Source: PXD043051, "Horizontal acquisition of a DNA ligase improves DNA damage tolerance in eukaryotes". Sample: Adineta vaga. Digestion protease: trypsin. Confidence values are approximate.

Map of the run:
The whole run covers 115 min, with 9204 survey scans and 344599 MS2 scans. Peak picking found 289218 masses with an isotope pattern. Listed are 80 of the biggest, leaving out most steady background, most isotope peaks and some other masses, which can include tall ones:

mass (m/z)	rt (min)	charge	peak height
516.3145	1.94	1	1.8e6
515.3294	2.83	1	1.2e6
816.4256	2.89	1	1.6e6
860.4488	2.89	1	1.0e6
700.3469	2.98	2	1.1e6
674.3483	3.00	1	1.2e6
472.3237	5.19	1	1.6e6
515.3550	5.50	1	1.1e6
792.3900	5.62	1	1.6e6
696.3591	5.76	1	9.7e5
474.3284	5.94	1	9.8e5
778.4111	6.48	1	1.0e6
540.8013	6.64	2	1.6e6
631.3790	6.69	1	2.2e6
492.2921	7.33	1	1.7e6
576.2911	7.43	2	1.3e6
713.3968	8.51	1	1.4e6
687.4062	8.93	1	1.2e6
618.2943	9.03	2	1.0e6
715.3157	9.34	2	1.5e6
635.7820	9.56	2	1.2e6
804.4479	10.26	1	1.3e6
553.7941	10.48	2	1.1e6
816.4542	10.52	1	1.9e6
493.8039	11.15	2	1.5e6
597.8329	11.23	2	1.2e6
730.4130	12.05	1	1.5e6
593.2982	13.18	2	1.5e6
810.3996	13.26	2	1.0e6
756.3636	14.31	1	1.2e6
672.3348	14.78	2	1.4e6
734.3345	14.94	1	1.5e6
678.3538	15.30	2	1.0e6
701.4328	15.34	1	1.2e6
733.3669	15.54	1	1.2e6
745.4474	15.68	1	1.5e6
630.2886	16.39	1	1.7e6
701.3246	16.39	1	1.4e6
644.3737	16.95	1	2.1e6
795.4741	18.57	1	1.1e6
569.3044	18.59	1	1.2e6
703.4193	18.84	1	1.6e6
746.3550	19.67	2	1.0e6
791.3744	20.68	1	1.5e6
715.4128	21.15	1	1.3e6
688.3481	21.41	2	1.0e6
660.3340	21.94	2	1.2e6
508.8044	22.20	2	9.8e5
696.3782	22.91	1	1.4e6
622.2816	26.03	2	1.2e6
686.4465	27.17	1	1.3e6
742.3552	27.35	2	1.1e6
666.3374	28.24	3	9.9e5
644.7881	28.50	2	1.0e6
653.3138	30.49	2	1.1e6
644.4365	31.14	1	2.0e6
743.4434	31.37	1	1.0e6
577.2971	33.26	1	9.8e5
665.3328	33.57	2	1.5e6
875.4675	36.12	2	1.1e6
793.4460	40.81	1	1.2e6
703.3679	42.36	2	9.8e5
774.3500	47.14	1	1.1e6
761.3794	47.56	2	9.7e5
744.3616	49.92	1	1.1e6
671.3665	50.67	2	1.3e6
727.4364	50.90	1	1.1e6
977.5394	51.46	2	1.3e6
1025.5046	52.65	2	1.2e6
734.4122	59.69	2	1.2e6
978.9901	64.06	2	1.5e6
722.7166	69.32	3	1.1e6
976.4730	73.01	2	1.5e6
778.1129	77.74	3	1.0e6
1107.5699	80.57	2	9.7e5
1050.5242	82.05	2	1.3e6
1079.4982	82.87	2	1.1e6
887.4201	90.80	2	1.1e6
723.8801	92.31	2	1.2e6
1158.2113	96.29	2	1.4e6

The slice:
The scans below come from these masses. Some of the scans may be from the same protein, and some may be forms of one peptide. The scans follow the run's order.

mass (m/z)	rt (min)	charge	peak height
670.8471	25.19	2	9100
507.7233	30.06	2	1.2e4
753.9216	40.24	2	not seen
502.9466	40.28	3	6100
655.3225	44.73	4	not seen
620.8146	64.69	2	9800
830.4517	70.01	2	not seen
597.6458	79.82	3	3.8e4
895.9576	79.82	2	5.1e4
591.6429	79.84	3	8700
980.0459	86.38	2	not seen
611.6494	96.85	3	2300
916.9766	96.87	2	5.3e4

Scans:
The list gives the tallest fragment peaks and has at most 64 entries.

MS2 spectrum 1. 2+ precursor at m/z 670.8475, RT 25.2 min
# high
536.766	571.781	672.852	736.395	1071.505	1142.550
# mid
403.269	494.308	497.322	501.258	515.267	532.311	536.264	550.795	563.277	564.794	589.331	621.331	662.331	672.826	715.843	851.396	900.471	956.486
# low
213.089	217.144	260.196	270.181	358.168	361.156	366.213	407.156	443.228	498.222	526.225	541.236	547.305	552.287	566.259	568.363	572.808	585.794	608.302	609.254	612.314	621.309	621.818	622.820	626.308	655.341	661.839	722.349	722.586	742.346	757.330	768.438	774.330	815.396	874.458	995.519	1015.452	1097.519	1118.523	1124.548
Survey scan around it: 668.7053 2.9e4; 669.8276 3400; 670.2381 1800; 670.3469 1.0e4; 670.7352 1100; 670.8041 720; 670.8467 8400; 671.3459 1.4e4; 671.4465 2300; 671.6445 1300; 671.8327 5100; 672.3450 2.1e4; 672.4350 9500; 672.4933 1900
Suggested sequence: VVADGYFGEAGKK - 99%
Source protein: long-chain-fatty-acid--CoA ligase (EDS130_LOCUS26124, A0A814XIC0, Adineta ricciae)
Fragment ions: 1142.550 y11 | 571.781 y11^2+ | 1071.505 y10 | 736.395 y7 | 956.486 y9 | 536.264 y10^2+ | 589.331 y6 | 532.311 y5 | 403.269 y4 | 662.331 precursor-17^2+ | 270.181 b3 | 1124.548 y11-18 | 661.839 precursor-18^2+ | 621.309 y12^2+ | 612.314 y12-18^2+ | 407.156 ADGY internal

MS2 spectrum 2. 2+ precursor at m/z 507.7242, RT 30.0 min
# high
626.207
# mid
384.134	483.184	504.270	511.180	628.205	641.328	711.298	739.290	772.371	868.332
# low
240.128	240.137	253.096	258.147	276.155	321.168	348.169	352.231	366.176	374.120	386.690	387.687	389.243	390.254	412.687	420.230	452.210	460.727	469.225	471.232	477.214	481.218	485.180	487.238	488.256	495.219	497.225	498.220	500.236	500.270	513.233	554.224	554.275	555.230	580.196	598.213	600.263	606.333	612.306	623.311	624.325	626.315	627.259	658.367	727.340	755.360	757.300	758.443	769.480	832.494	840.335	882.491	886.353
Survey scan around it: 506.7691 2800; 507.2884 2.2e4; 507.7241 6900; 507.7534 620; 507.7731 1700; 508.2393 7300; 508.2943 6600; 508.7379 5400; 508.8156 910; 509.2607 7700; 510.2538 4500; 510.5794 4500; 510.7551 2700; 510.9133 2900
Suggested sequence: none found

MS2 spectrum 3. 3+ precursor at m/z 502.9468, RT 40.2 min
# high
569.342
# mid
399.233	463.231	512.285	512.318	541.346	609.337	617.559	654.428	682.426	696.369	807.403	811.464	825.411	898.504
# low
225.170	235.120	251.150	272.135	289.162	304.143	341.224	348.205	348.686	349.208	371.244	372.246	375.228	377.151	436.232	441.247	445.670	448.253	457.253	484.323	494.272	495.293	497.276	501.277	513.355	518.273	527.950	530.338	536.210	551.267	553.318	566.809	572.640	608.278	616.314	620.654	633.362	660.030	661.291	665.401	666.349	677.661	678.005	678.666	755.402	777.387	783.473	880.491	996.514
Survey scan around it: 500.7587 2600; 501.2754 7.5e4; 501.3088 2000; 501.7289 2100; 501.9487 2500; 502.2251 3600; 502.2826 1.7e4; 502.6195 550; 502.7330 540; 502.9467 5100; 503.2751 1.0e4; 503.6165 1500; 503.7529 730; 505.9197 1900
Suggested sequence: RLELGLESPHLDK - 99%
Source protein: long-chain-fatty-acid--CoA ligase (EDS130_LOCUS26124, A0A814XIC0, Adineta ricciae)
Fragment ions: 569.342 b5 | 682.426 b6 | 609.337 y5 | 654.428 a6 | 811.464 b7 | 399.233 b3 | 825.411 y7 | 696.369 y6 | 807.403 y7-18 | 512.285 y4 | 541.346 a5 | 898.504 b8 | 512.318 b4 | 463.231 PHLD internal | 783.473 a7 | 484.323 a4 | 348.205 PHL internal | 375.228 y3 | 494.272 y4-18 | 566.809 b10^2+ | 235.120 PH internal | 495.293 b4-17 | 441.247 b8-17^2+ | 880.491 b8-18 | 665.401 b6-17 | 348.686 y6^2+ | 251.150 HL internal | 371.244 a3 | 497.276 precursor-17^3+

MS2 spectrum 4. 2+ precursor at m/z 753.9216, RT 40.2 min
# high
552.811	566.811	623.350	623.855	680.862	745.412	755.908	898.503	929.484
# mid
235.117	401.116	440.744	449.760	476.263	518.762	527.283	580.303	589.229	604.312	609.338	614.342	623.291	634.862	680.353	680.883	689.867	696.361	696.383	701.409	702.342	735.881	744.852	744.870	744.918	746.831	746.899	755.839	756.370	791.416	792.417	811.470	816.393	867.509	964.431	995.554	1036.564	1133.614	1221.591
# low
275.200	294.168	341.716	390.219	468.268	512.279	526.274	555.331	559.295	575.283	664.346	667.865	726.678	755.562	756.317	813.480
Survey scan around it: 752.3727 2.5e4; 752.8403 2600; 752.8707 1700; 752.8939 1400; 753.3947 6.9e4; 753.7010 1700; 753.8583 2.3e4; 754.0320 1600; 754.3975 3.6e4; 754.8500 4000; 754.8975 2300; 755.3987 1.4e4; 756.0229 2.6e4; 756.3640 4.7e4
The same neutral mass as scan 3, in a different charge state and at about the same time. Shared peaks include scan 3's b7, b8, b10^2+, y4, y5 and y6.
Suggested sequence: RLELGLESPHLDK - 98%
Source protein: long-chain-fatty-acid--CoA ligase (EDS130_LOCUS26124, A0A814XIC0, Adineta ricciae)
Fragment ions: 680.862 b12^2+ | 566.811 b10^2+ | 898.503 b8 | 745.412 precursor-17^2+ | 623.855 b11^2+ isotope | 623.350 b11^2+ | 609.338 y5 | 696.361 y6 | 744.918 precursor-18^2+ | 440.744 b8-18^2+ | 811.470 b7 | 449.760 b8^2+ | 614.342 b11-18^2+ | 995.554 b9 | 235.117 PH internal | 341.716 b6^2+ | 512.279 y4

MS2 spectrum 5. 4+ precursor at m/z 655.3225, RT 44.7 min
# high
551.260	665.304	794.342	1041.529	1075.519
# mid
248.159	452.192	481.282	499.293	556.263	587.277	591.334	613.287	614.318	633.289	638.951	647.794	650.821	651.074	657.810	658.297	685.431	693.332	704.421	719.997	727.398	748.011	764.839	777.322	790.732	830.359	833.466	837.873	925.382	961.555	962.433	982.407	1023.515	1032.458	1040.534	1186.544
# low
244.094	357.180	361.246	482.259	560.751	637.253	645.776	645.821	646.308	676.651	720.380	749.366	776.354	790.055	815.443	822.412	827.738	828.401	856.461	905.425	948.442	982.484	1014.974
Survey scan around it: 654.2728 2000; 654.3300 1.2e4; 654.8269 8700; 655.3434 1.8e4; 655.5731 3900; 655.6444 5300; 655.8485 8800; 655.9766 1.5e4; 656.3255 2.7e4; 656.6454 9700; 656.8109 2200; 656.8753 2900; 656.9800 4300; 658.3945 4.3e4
Suggested sequence: HLTRPDFDENSSEEKEIE[Methyl]SITK - 85%
Source protein: t-SNARE coiled-coil homology domain-containing protein (EDS130_LOCUS1253, A0A813NBL9, Adineta ricciae)
Fragment ions: 651.074 precursor-17^4+ | 833.466 y7 | 650.821 precursor-18^4+ | 647.794 b11-18^2+ | 556.263 b9^2+ | 764.839 b13^2+ | 613.287 b10^2+ | 638.951 b16^3+ | 591.334 y5 | 704.421 y6 | 961.555 y8 | 248.159 y2 | 481.282 y8^2+ | 361.246 y3 | 676.651 b17^3+ | 815.443 y7-18 | 982.484 b8 | 720.380 b6 | 827.738 y21^3+ | 790.055 y20^3+

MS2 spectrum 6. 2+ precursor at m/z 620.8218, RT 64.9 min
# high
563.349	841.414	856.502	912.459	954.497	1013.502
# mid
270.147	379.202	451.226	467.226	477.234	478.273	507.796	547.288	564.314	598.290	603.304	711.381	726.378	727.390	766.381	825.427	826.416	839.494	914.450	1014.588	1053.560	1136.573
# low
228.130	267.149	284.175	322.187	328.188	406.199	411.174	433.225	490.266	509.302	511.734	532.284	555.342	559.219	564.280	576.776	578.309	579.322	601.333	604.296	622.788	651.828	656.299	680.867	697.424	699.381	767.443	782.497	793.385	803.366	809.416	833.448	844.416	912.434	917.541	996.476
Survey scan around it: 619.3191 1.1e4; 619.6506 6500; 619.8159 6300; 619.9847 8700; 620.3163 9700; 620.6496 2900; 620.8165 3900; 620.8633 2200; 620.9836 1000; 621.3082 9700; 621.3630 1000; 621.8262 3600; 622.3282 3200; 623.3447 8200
Suggested sequence: NLTSNFLEFR - 99%
Source protein: t-SNARE coiled-coil homology domain-containing protein (EDS130_LOCUS1253, A0A813NBL9, Adineta ricciae)
Fragment ions: 1013.502 y8 | 912.459 y7 | 564.314 y4 | 825.427 y6 | 711.381 y5 | 547.288 y4-17 | 451.226 y3 | 228.130 b2 | 996.476 y8-17 | 322.187 y2 | 433.225 y3-18

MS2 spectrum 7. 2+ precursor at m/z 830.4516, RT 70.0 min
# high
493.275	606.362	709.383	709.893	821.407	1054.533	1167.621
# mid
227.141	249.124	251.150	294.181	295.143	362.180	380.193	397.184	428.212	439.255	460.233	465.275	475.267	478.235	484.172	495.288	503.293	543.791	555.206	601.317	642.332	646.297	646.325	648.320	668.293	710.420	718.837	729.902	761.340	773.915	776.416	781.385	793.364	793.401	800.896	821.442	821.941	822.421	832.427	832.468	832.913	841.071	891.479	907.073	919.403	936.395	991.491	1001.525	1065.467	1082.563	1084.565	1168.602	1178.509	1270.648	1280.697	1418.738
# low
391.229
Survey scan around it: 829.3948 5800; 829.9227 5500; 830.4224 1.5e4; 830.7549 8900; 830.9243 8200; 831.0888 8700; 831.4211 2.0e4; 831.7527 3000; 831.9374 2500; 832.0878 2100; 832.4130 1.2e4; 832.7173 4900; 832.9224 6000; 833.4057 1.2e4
Suggested sequence: LEHLIYVNTWFPK - 99%
Source protein: Translation elongation factor EF1B beta/delta subunit guanine nucleotide exchange domain-containing protein (OKA104_LOCUS8704, A0A814UVD4, Adineta steineri)
Fragment ions: 709.383 y11^2+ | 493.275 b4 | 606.362 b5 | 1167.621 y9 | 1054.533 y8 | 380.193 b3 | 362.180 b3-18 | 1280.697 y10 | 821.941 precursor-17^2+ | 773.915 y12^2+ | 227.141 y2-17 | 891.479 y7 | 251.150 HL internal | 475.267 b4-18 | 821.442 precursor-18^2+ | 391.229 y3

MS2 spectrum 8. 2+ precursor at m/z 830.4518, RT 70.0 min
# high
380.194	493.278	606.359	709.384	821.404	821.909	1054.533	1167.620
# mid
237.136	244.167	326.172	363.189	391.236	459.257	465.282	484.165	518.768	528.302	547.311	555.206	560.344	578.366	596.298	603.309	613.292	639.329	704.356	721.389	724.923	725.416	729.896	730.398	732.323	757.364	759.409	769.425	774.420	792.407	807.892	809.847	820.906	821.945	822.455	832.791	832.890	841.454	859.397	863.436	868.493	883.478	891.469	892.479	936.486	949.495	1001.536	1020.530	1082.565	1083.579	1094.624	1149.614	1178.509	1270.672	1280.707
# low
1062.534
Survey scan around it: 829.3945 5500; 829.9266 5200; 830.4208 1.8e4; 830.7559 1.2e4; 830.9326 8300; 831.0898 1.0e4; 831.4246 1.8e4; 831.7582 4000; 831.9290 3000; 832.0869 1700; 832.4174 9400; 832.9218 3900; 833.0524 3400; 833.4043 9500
Same precursor as scan 7 and at about the same time. Recurring here: scan 7's b4, b5, y3, y7, y8, y9, y10 and y11^2+.
Suggested sequence: LEHLIYVNTWFPK - 99%
Source protein: Translation elongation factor EF1B beta/delta subunit guanine nucleotide exchange domain-containing protein (OKA104_LOCUS8704, A0A814UVD4, Adineta steineri)
Fragment ions: 709.384 y11^2+ | 606.359 b5 | 380.194 b3 | 493.278 b4 | 1054.533 y8 | 1167.620 y9 | 792.407 y6 | 1083.579 b9 | 868.493 b7 | 769.425 b6 | 391.236 y3 | 244.167 y2 | 1280.707 y10 | 465.282 a4 | 821.945 precursor-17^2+ | 891.469 y7 | 578.366 a5 | 1149.614 y9-18 | 518.768 y8-18^2+

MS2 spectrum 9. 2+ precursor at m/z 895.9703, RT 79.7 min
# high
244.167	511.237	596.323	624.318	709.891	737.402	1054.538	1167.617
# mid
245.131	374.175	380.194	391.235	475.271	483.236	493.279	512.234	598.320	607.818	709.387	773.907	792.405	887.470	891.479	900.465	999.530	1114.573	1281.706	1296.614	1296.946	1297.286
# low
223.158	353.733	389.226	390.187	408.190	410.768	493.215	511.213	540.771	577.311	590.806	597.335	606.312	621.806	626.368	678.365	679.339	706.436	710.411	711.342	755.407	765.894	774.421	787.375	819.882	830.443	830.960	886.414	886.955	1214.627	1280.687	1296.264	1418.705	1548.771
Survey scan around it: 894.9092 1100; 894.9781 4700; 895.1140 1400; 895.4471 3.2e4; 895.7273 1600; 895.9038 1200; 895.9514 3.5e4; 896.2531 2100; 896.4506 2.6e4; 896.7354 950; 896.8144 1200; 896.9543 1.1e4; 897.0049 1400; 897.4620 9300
Compared with scan 8, the neutral mass is about 131.04 Da heavier. Recurring here: scan 8's y2, y3, y6, y7, y8, y9, y10 and y11^2+. Moved by the same mass: that scan's b3 to 511.237 (b4 here), b4 to 624.318 (b5 here), b5 to 737.402 (b6 here), b6 to 900.465 (b7 here), b7 to 999.530 (b8 here).
Suggested sequence: MLEHLIYVNTWFPK - 99%
Source protein: Translation elongation factor EF1B beta/delta subunit guanine nucleotide exchange domain-containing protein (OKA104_LOCUS8704, A0A814UVD4, Adineta steineri)
Fragment ions: 624.318 b5 | 737.402 b6 | 511.237 b4 | 1054.538 y8 | 596.323 a5 | 1167.617 y9 | 244.167 y2 | 891.479 y7 | 792.405 y6 | 900.465 b7 | 773.907 y12^2+ | 709.387 y11^2+ | 391.235 y3 | 483.236 a4 | 380.194 LEH internal | 493.279 LEHL internal | 999.530 b8 | 374.175 b3 | 245.131 b2 | 607.818 b10^2+ | 887.470 precursor-17^2+ | 1214.627 b10 | 678.365 y5 | 830.443 y13^2+ | 577.311 y4 | 886.955 precursor-18^2+ | 606.312 b5-18 | 1280.687 y10

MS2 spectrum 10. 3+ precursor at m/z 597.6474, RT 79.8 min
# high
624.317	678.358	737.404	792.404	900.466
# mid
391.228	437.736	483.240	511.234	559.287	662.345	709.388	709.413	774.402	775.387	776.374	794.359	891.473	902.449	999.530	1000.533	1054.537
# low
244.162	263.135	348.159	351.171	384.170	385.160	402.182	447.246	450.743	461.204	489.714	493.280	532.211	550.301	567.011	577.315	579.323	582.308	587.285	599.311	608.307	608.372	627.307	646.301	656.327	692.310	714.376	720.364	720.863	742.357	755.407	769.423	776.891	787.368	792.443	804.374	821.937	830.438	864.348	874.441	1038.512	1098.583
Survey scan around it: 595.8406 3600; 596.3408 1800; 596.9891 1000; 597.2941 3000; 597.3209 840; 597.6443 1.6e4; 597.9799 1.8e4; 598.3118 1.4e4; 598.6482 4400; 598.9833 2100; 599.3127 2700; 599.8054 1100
The same neutral mass as scan 9, in a different charge state and at about the same time. Recurring here: that scan's y3, y4, y5, y6, y7, y8, y11^2+ and y13^2+.
Suggested sequence: MLEHLIYVNTWFPK - 99%
Source protein: Translation elongation factor EF1B beta/delta subunit guanine nucleotide exchange domain-containing protein (OKA104_LOCUS8704, A0A814UVD4, Adineta steineri)
Fragment ions: 737.404 b6 | 792.404 y6 | 624.317 b5 | 900.466 b7 | 678.358 y5 | 774.402 b12^2+ | 891.473 y7 | 775.387 y6-17 | 511.234 b4 | 391.228 y3 | 483.240 a4 | 709.388 y11^2+ | 1000.533 b8 isotope | 1054.537 y8 | 999.530 b8 | 450.743 b7^2+ | 493.280 LEHL internal | 821.937 y13-17^2+ | 244.162 y2 | 577.315 y4 | 874.441 y7-17 | 599.311 b10-17^2+ | 830.438 y13^2+

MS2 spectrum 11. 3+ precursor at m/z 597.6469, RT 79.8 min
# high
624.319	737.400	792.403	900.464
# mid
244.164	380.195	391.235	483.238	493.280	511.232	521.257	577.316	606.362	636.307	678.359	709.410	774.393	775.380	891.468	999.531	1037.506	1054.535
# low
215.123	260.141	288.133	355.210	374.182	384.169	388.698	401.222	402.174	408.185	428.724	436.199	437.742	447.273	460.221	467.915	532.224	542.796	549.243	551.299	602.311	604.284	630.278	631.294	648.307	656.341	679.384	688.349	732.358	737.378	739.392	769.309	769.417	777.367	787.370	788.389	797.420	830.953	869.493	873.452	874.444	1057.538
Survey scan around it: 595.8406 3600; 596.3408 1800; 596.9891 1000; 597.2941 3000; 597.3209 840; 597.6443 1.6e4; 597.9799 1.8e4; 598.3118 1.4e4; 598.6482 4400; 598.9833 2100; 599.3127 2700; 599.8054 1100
The same precursor as scan 10 and at about the same time. The peaks in common include scan 10's b12^2+, y2, y3, y4, y5, y6, y7 and y8.
Suggested sequence: MLEHLIYVNTWFPK - 99%
Source protein: Translation elongation factor EF1B beta/delta subunit guanine nucleotide exchange domain-containing protein (OKA104_LOCUS8704, A0A814UVD4, Adineta steineri)
Fragment ions: 624.319 b5 | 737.400 b6 | 792.403 y6 | 900.464 b7 | 678.359 y5 | 493.280 LEHL internal | 380.195 LEH internal | 511.232 b4 | 775.380 y6-17 | 999.531 b8 | 244.164 y2 | 774.393 b12^2+ | 391.235 y3 | 577.316 y4 | 891.468 y7 | 1054.535 y8 | 709.410 a6 | 483.238 a4 | 1037.506 y8-17 | 549.243 NTWF internal | 873.452 y7-18 | 874.444 y7-17 | 288.133 TW internal | 384.169 NTW-18 internal | 260.141 TW-28 internal | 402.174 NTW internal

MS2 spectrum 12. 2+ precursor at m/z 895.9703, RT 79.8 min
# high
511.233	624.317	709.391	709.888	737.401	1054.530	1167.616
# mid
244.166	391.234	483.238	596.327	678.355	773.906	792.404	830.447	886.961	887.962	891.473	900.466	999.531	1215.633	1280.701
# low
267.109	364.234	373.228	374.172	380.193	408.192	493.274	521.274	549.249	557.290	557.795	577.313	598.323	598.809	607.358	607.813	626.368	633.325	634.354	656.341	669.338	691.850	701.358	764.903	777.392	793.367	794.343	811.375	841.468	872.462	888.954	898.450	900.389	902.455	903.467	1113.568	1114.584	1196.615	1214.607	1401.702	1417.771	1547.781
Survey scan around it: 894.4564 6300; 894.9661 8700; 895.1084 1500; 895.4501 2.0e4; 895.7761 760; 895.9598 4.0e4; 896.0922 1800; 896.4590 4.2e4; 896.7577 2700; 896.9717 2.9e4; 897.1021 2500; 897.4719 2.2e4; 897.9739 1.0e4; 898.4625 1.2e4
The same precursor as scan 9 and at about the same time. Shared peaks include that scan's y6, y7, y8, y9, y10, y11^2+, y12^2+ and y13^2+.
Suggested sequence: MLEHLIYVNTWFPK - 99%
Source protein: Translation elongation factor EF1B beta/delta subunit guanine nucleotide exchange domain-containing protein (OKA104_LOCUS8704, A0A814UVD4, Adineta steineri)
Fragment ions: 624.317 b5 | 737.401 b6 | 511.233 b4 | 1054.530 y8 | 1167.616 y9 | 709.888 y11^2+ isotope | 709.391 y11^2+ | 391.234 y3 | 244.166 y2 | 900.466 b7 | 792.404 y6 | 1280.701 y10 | 773.906 y12^2+ | 483.238 a4 | 891.473 y7 | 999.531 b8 | 678.355 y5 | 886.961 precursor-18^2+ | 830.447 y13^2+ | 607.813 b10^2+ | 380.193 LEH internal | 577.313 y4 | 493.274 LEHL internal | 1196.615 b10-18 | 1547.781 b12 | 374.172 b3 | 691.850 b11-18^2+ | 1113.568 b9 | 598.809 b10-18^2+ | 764.903 y12-18^2+ | 557.795 b9^2+ isotope | 549.249 NTWF internal | 557.290 b9^2+ | 1417.771 y11 | 267.109 EH internal | 364.234 HLI internal

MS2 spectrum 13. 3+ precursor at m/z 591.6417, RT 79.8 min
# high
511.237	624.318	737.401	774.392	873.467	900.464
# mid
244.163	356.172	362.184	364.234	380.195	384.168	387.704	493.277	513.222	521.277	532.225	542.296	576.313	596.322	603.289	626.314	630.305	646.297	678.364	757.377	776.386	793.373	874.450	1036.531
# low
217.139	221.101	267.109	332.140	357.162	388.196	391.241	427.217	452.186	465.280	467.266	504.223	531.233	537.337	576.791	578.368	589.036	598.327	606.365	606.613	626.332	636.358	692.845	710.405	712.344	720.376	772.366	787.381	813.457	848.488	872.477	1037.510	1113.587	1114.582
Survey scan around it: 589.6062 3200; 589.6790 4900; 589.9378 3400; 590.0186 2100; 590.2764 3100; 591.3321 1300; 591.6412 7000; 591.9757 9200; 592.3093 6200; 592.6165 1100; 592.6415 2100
Relative to scan 11, this peptide measures about 18.02 Da lighter. Recurring here: scan 11's b4, b5, b6, b7, y2 and y3. Shifted by that mass: that scan's y6 to 774.392, y7 to 873.467, y8 to 1036.531.
Suggested sequence: MLEHLIYVNT[Dehydrated]WFPK - 75%
Source protein: Translation elongation factor EF1B beta/delta subunit guanine nucleotide exchange domain-containing protein (OKA104_LOCUS8704, A0A814UVD4, Adineta steineri), if the peptide is right
Fragment ions: 737.401 b6 | 624.318 b5 | 774.392 y6 | 511.237 b4 | 900.464 b7 | 873.467 y7 | 380.195 LEH internal | 596.322 a5 | 384.168 NT[Dehydrated]W internal | 1036.531 y8 | 364.234 HLI internal | 244.163 y2 | 387.704 y6^2+ | 362.184 LEH-18 internal | 757.377 y6-17 | 356.172 b3-18 | 493.277 LEHL internal | 267.109 EH internal | 1114.582 b9 isotope | 391.241 y3 | 1113.587 b9 | 217.139 a2 | 872.477 a7

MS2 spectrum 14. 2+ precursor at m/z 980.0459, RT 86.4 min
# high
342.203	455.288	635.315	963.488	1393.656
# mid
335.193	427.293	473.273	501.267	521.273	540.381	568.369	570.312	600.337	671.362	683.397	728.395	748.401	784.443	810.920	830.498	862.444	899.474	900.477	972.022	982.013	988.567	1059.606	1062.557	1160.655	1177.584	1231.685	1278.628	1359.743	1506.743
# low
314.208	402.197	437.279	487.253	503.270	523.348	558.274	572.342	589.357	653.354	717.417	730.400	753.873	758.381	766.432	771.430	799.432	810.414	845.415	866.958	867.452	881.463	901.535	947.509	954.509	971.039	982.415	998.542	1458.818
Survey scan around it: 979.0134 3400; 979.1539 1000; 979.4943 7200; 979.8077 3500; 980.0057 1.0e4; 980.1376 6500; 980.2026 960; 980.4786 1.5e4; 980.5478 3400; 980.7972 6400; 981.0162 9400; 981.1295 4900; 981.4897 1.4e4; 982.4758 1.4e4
Suggested sequence: LSSNVVQATASALQDLTIK - 99%
Source protein: t-SNARE coiled-coil homology domain-containing protein (EDS130_LOCUS1253, A0A813NBL9, Adineta ricciae)
Fragment ions: 501.267 b5 | 600.337 b6 | 900.477 b9 | 1160.655 y11 | 1359.743 y13 | 988.567 y9 | 1059.606 y10 | 830.498 y7 | 473.273 a5 | 1231.685 y12 | 728.395 b7 | 799.432 b8 | 901.535 y8 | 589.357 y5 | 971.039 precursor-18^2+ | 402.197 b4 | 717.417 y6 | 1458.818 y14 | 572.342 a6

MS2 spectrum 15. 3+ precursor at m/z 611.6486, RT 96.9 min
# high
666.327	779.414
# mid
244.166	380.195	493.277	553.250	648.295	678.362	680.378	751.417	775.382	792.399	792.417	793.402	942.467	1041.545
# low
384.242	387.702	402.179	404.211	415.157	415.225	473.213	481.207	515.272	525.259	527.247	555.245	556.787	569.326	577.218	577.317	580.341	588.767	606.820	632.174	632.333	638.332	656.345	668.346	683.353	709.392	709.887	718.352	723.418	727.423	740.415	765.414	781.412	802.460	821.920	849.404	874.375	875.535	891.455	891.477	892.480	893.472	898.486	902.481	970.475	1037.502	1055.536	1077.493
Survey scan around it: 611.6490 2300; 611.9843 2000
Relative to scan 9, this peptide measures about 42.00 Da heavier. Shared peaks include scan 9's y2, y4, y5, y6, y7 and y11^2+. Moved by the same mass: that scan's b5 to 666.327, b6 to 779.414, b7 to 942.467, b8 to 1041.545.
Suggested sequence: [Acetyl]-MLEHLIYVNTWFPK - 99%
Source protein: Translation elongation factor EF1B beta/delta subunit guanine nucleotide exchange domain-containing protein (OKA104_LOCUS8704, A0A814UVD4, Adineta steineri)
Fragment ions: 779.414 b6 | 666.327 b5 | 942.467 b7 | 792.399 y6 | 553.250 b4 | 1041.545 b8 | 775.382 y6-17 | 380.195 LEH internal | 678.362 y5 | 493.277 LEHL internal | 751.417 a6 | 244.166 y2 | 402.179 NTW internal | 577.317 y4 | 632.333 y10-17^2+ | 1037.502 y8-17 | 387.702 y6-18^2+ | 821.920 y13-17^2+ | 638.332 a5 | 891.477 y7 | 709.392 y11^2+

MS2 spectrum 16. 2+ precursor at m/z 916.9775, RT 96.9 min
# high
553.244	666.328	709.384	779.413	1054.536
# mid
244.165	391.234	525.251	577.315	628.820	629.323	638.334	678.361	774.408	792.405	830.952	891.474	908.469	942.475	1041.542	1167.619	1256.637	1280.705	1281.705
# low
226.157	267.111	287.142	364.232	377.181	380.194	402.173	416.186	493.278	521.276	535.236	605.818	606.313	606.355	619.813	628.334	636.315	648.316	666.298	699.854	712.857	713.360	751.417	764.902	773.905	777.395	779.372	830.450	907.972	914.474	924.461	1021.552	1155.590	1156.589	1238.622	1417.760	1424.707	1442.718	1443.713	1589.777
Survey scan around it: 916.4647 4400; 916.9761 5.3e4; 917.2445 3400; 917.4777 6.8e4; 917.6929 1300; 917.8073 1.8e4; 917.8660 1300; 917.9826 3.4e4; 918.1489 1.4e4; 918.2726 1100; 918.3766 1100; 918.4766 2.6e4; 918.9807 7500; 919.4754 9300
The same neutral mass as scan 15, at another charge and at about the same time. Shared peaks include that scan's b7, b8, y2, y4, y5, y6, y7 and y11^2+.
Suggested sequence: [Acetyl]-MLEHLIYVNTWFPK - 99%
Source protein: Translation elongation factor EF1B beta/delta subunit guanine nucleotide exchange domain-containing protein (OKA104_LOCUS8704, A0A814UVD4, Adineta steineri)
Fragment ions: 553.244 b4 | 666.328 b5 | 779.413 b6 | 1054.536 y8 | 709.384 y11^2+ | 1167.619 y9 | 391.234 y3 | 942.475 b7 | 792.405 y6 | 244.165 y2 | 891.474 y7 | 1041.542 b8 | 908.469 precursor-17^2+ | 830.952 y13^2+ isotope | 525.251 a4 | 1281.705 y10 isotope | 774.408 y12^2+ isotope | 1280.705 y10 | 629.323 b10^2+ isotope | 638.334 a5 | 628.820 b10^2+ | 577.315 y4 | 678.361 y5 | 1256.637 b10 | 380.194 LEH internal | 773.905 y12^2+ | 907.972 precursor-18^2+ | 830.450 y13^2+ | 1156.589 b9 isotope | 619.813 b10-18^2+ | 287.142 b2 | 1238.622 b10-18 | 1155.590 b9 | 416.186 b3 | 493.278 LEHL internal | 1417.760 y11 | 713.360 b11-18^2+ isotope | 751.417 a6 | 267.111 EH internal | 226.157 y2-18 | 764.902 y12-18^2+ | 364.232 HLI internal | 1443.713 b11 isotope | 648.316 b5-18 | 521.276 b8^2+ | 1589.777 b12 | 924.461 b7-18 | 535.236 b4-18 | 712.857 b11-18^2+ | 1442.718 b11 | 377.181 YVN internal | 1424.707 b11-18

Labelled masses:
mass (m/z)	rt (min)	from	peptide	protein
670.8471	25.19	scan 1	VVADGYFGEAGKK	long-chain-fatty-acid--CoA ligase (A0A814XIC0)
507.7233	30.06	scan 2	no label	-
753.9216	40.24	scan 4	RLELGLESPHLDK	long-chain-fatty-acid--CoA ligase (A0A814XIC0)
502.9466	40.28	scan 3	RLELGLESPHLDK	long-chain-fatty-acid--CoA ligase (A0A814XIC0)
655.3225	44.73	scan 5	HLTRPDFDENSSEEKEIE[Methyl]SITK	t-SNARE coiled-coil homology domain-containing protein (A0A813NBL9)
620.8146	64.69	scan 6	NLTSNFLEFR	t-SNARE coiled-coil homology domain-containing protein (A0A813NBL9)
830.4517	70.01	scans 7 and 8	LEHLIYVNTWFPK	Translation elongation factor EF1B beta/delta subunit guanine nucleotide exchange domain-containing protein (A0A814UVD4)
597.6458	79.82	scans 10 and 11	MLEHLIYVNTWFPK	Translation elongation factor EF1B beta/delta subunit guanine nucleotide exchange domain-containing protein (A0A814UVD4)
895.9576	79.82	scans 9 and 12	MLEHLIYVNTWFPK	Translation elongation factor EF1B beta/delta subunit guanine nucleotide exchange domain-containing protein (A0A814UVD4)
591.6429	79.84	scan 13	MLEHLIYVNT[Dehydrated]WFPK (uncertain)	Translation elongation factor EF1B beta/delta subunit guanine nucleotide exchange domain-containing protein (A0A814UVD4), if the peptide is right
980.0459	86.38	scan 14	LSSNVVQATASALQDLTIK	t-SNARE coiled-coil homology domain-containing protein (A0A813NBL9)
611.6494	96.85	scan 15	[Acetyl]-MLEHLIYVNTWFPK	Translation elongation factor EF1B beta/delta subunit guanine nucleotide exchange domain-containing protein (A0A814UVD4)
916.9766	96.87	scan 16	[Acetyl]-MLEHLIYVNTWFPK	Translation elongation factor EF1B beta/delta subunit guanine nucleotide exchange domain-containing protein (A0A814UVD4)

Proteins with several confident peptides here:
- Scans 1, 3 and 4: 2 peptides of long-chain-fatty-acid--CoA ligase (EDS130_LOCUS26124, A0A814XIC0, Adineta ricciae). These scans cover residues 471-483 and 587-599 of its 816 residues.
- Scans 5, 6 and 14: 3 peptides of t-SNARE coiled-coil homology domain-containing protein (EDS130_LOCUS1253, A0A813NBL9, Adineta ricciae). These scans cover residues 5-14, 83-104 and 136-154 of its 707 residues.
- Scans 7, 8, 9, 10, 11, 12, 15 and 16: 2 peptides of Translation elongation factor EF1B beta/delta subunit guanine nucleotide exchange domain-containing protein (OKA104_LOCUS8704, A0A814UVD4, Adineta steineri). These scans cover residues 1-14 of its 259 residues. Scan 13 may belong here too.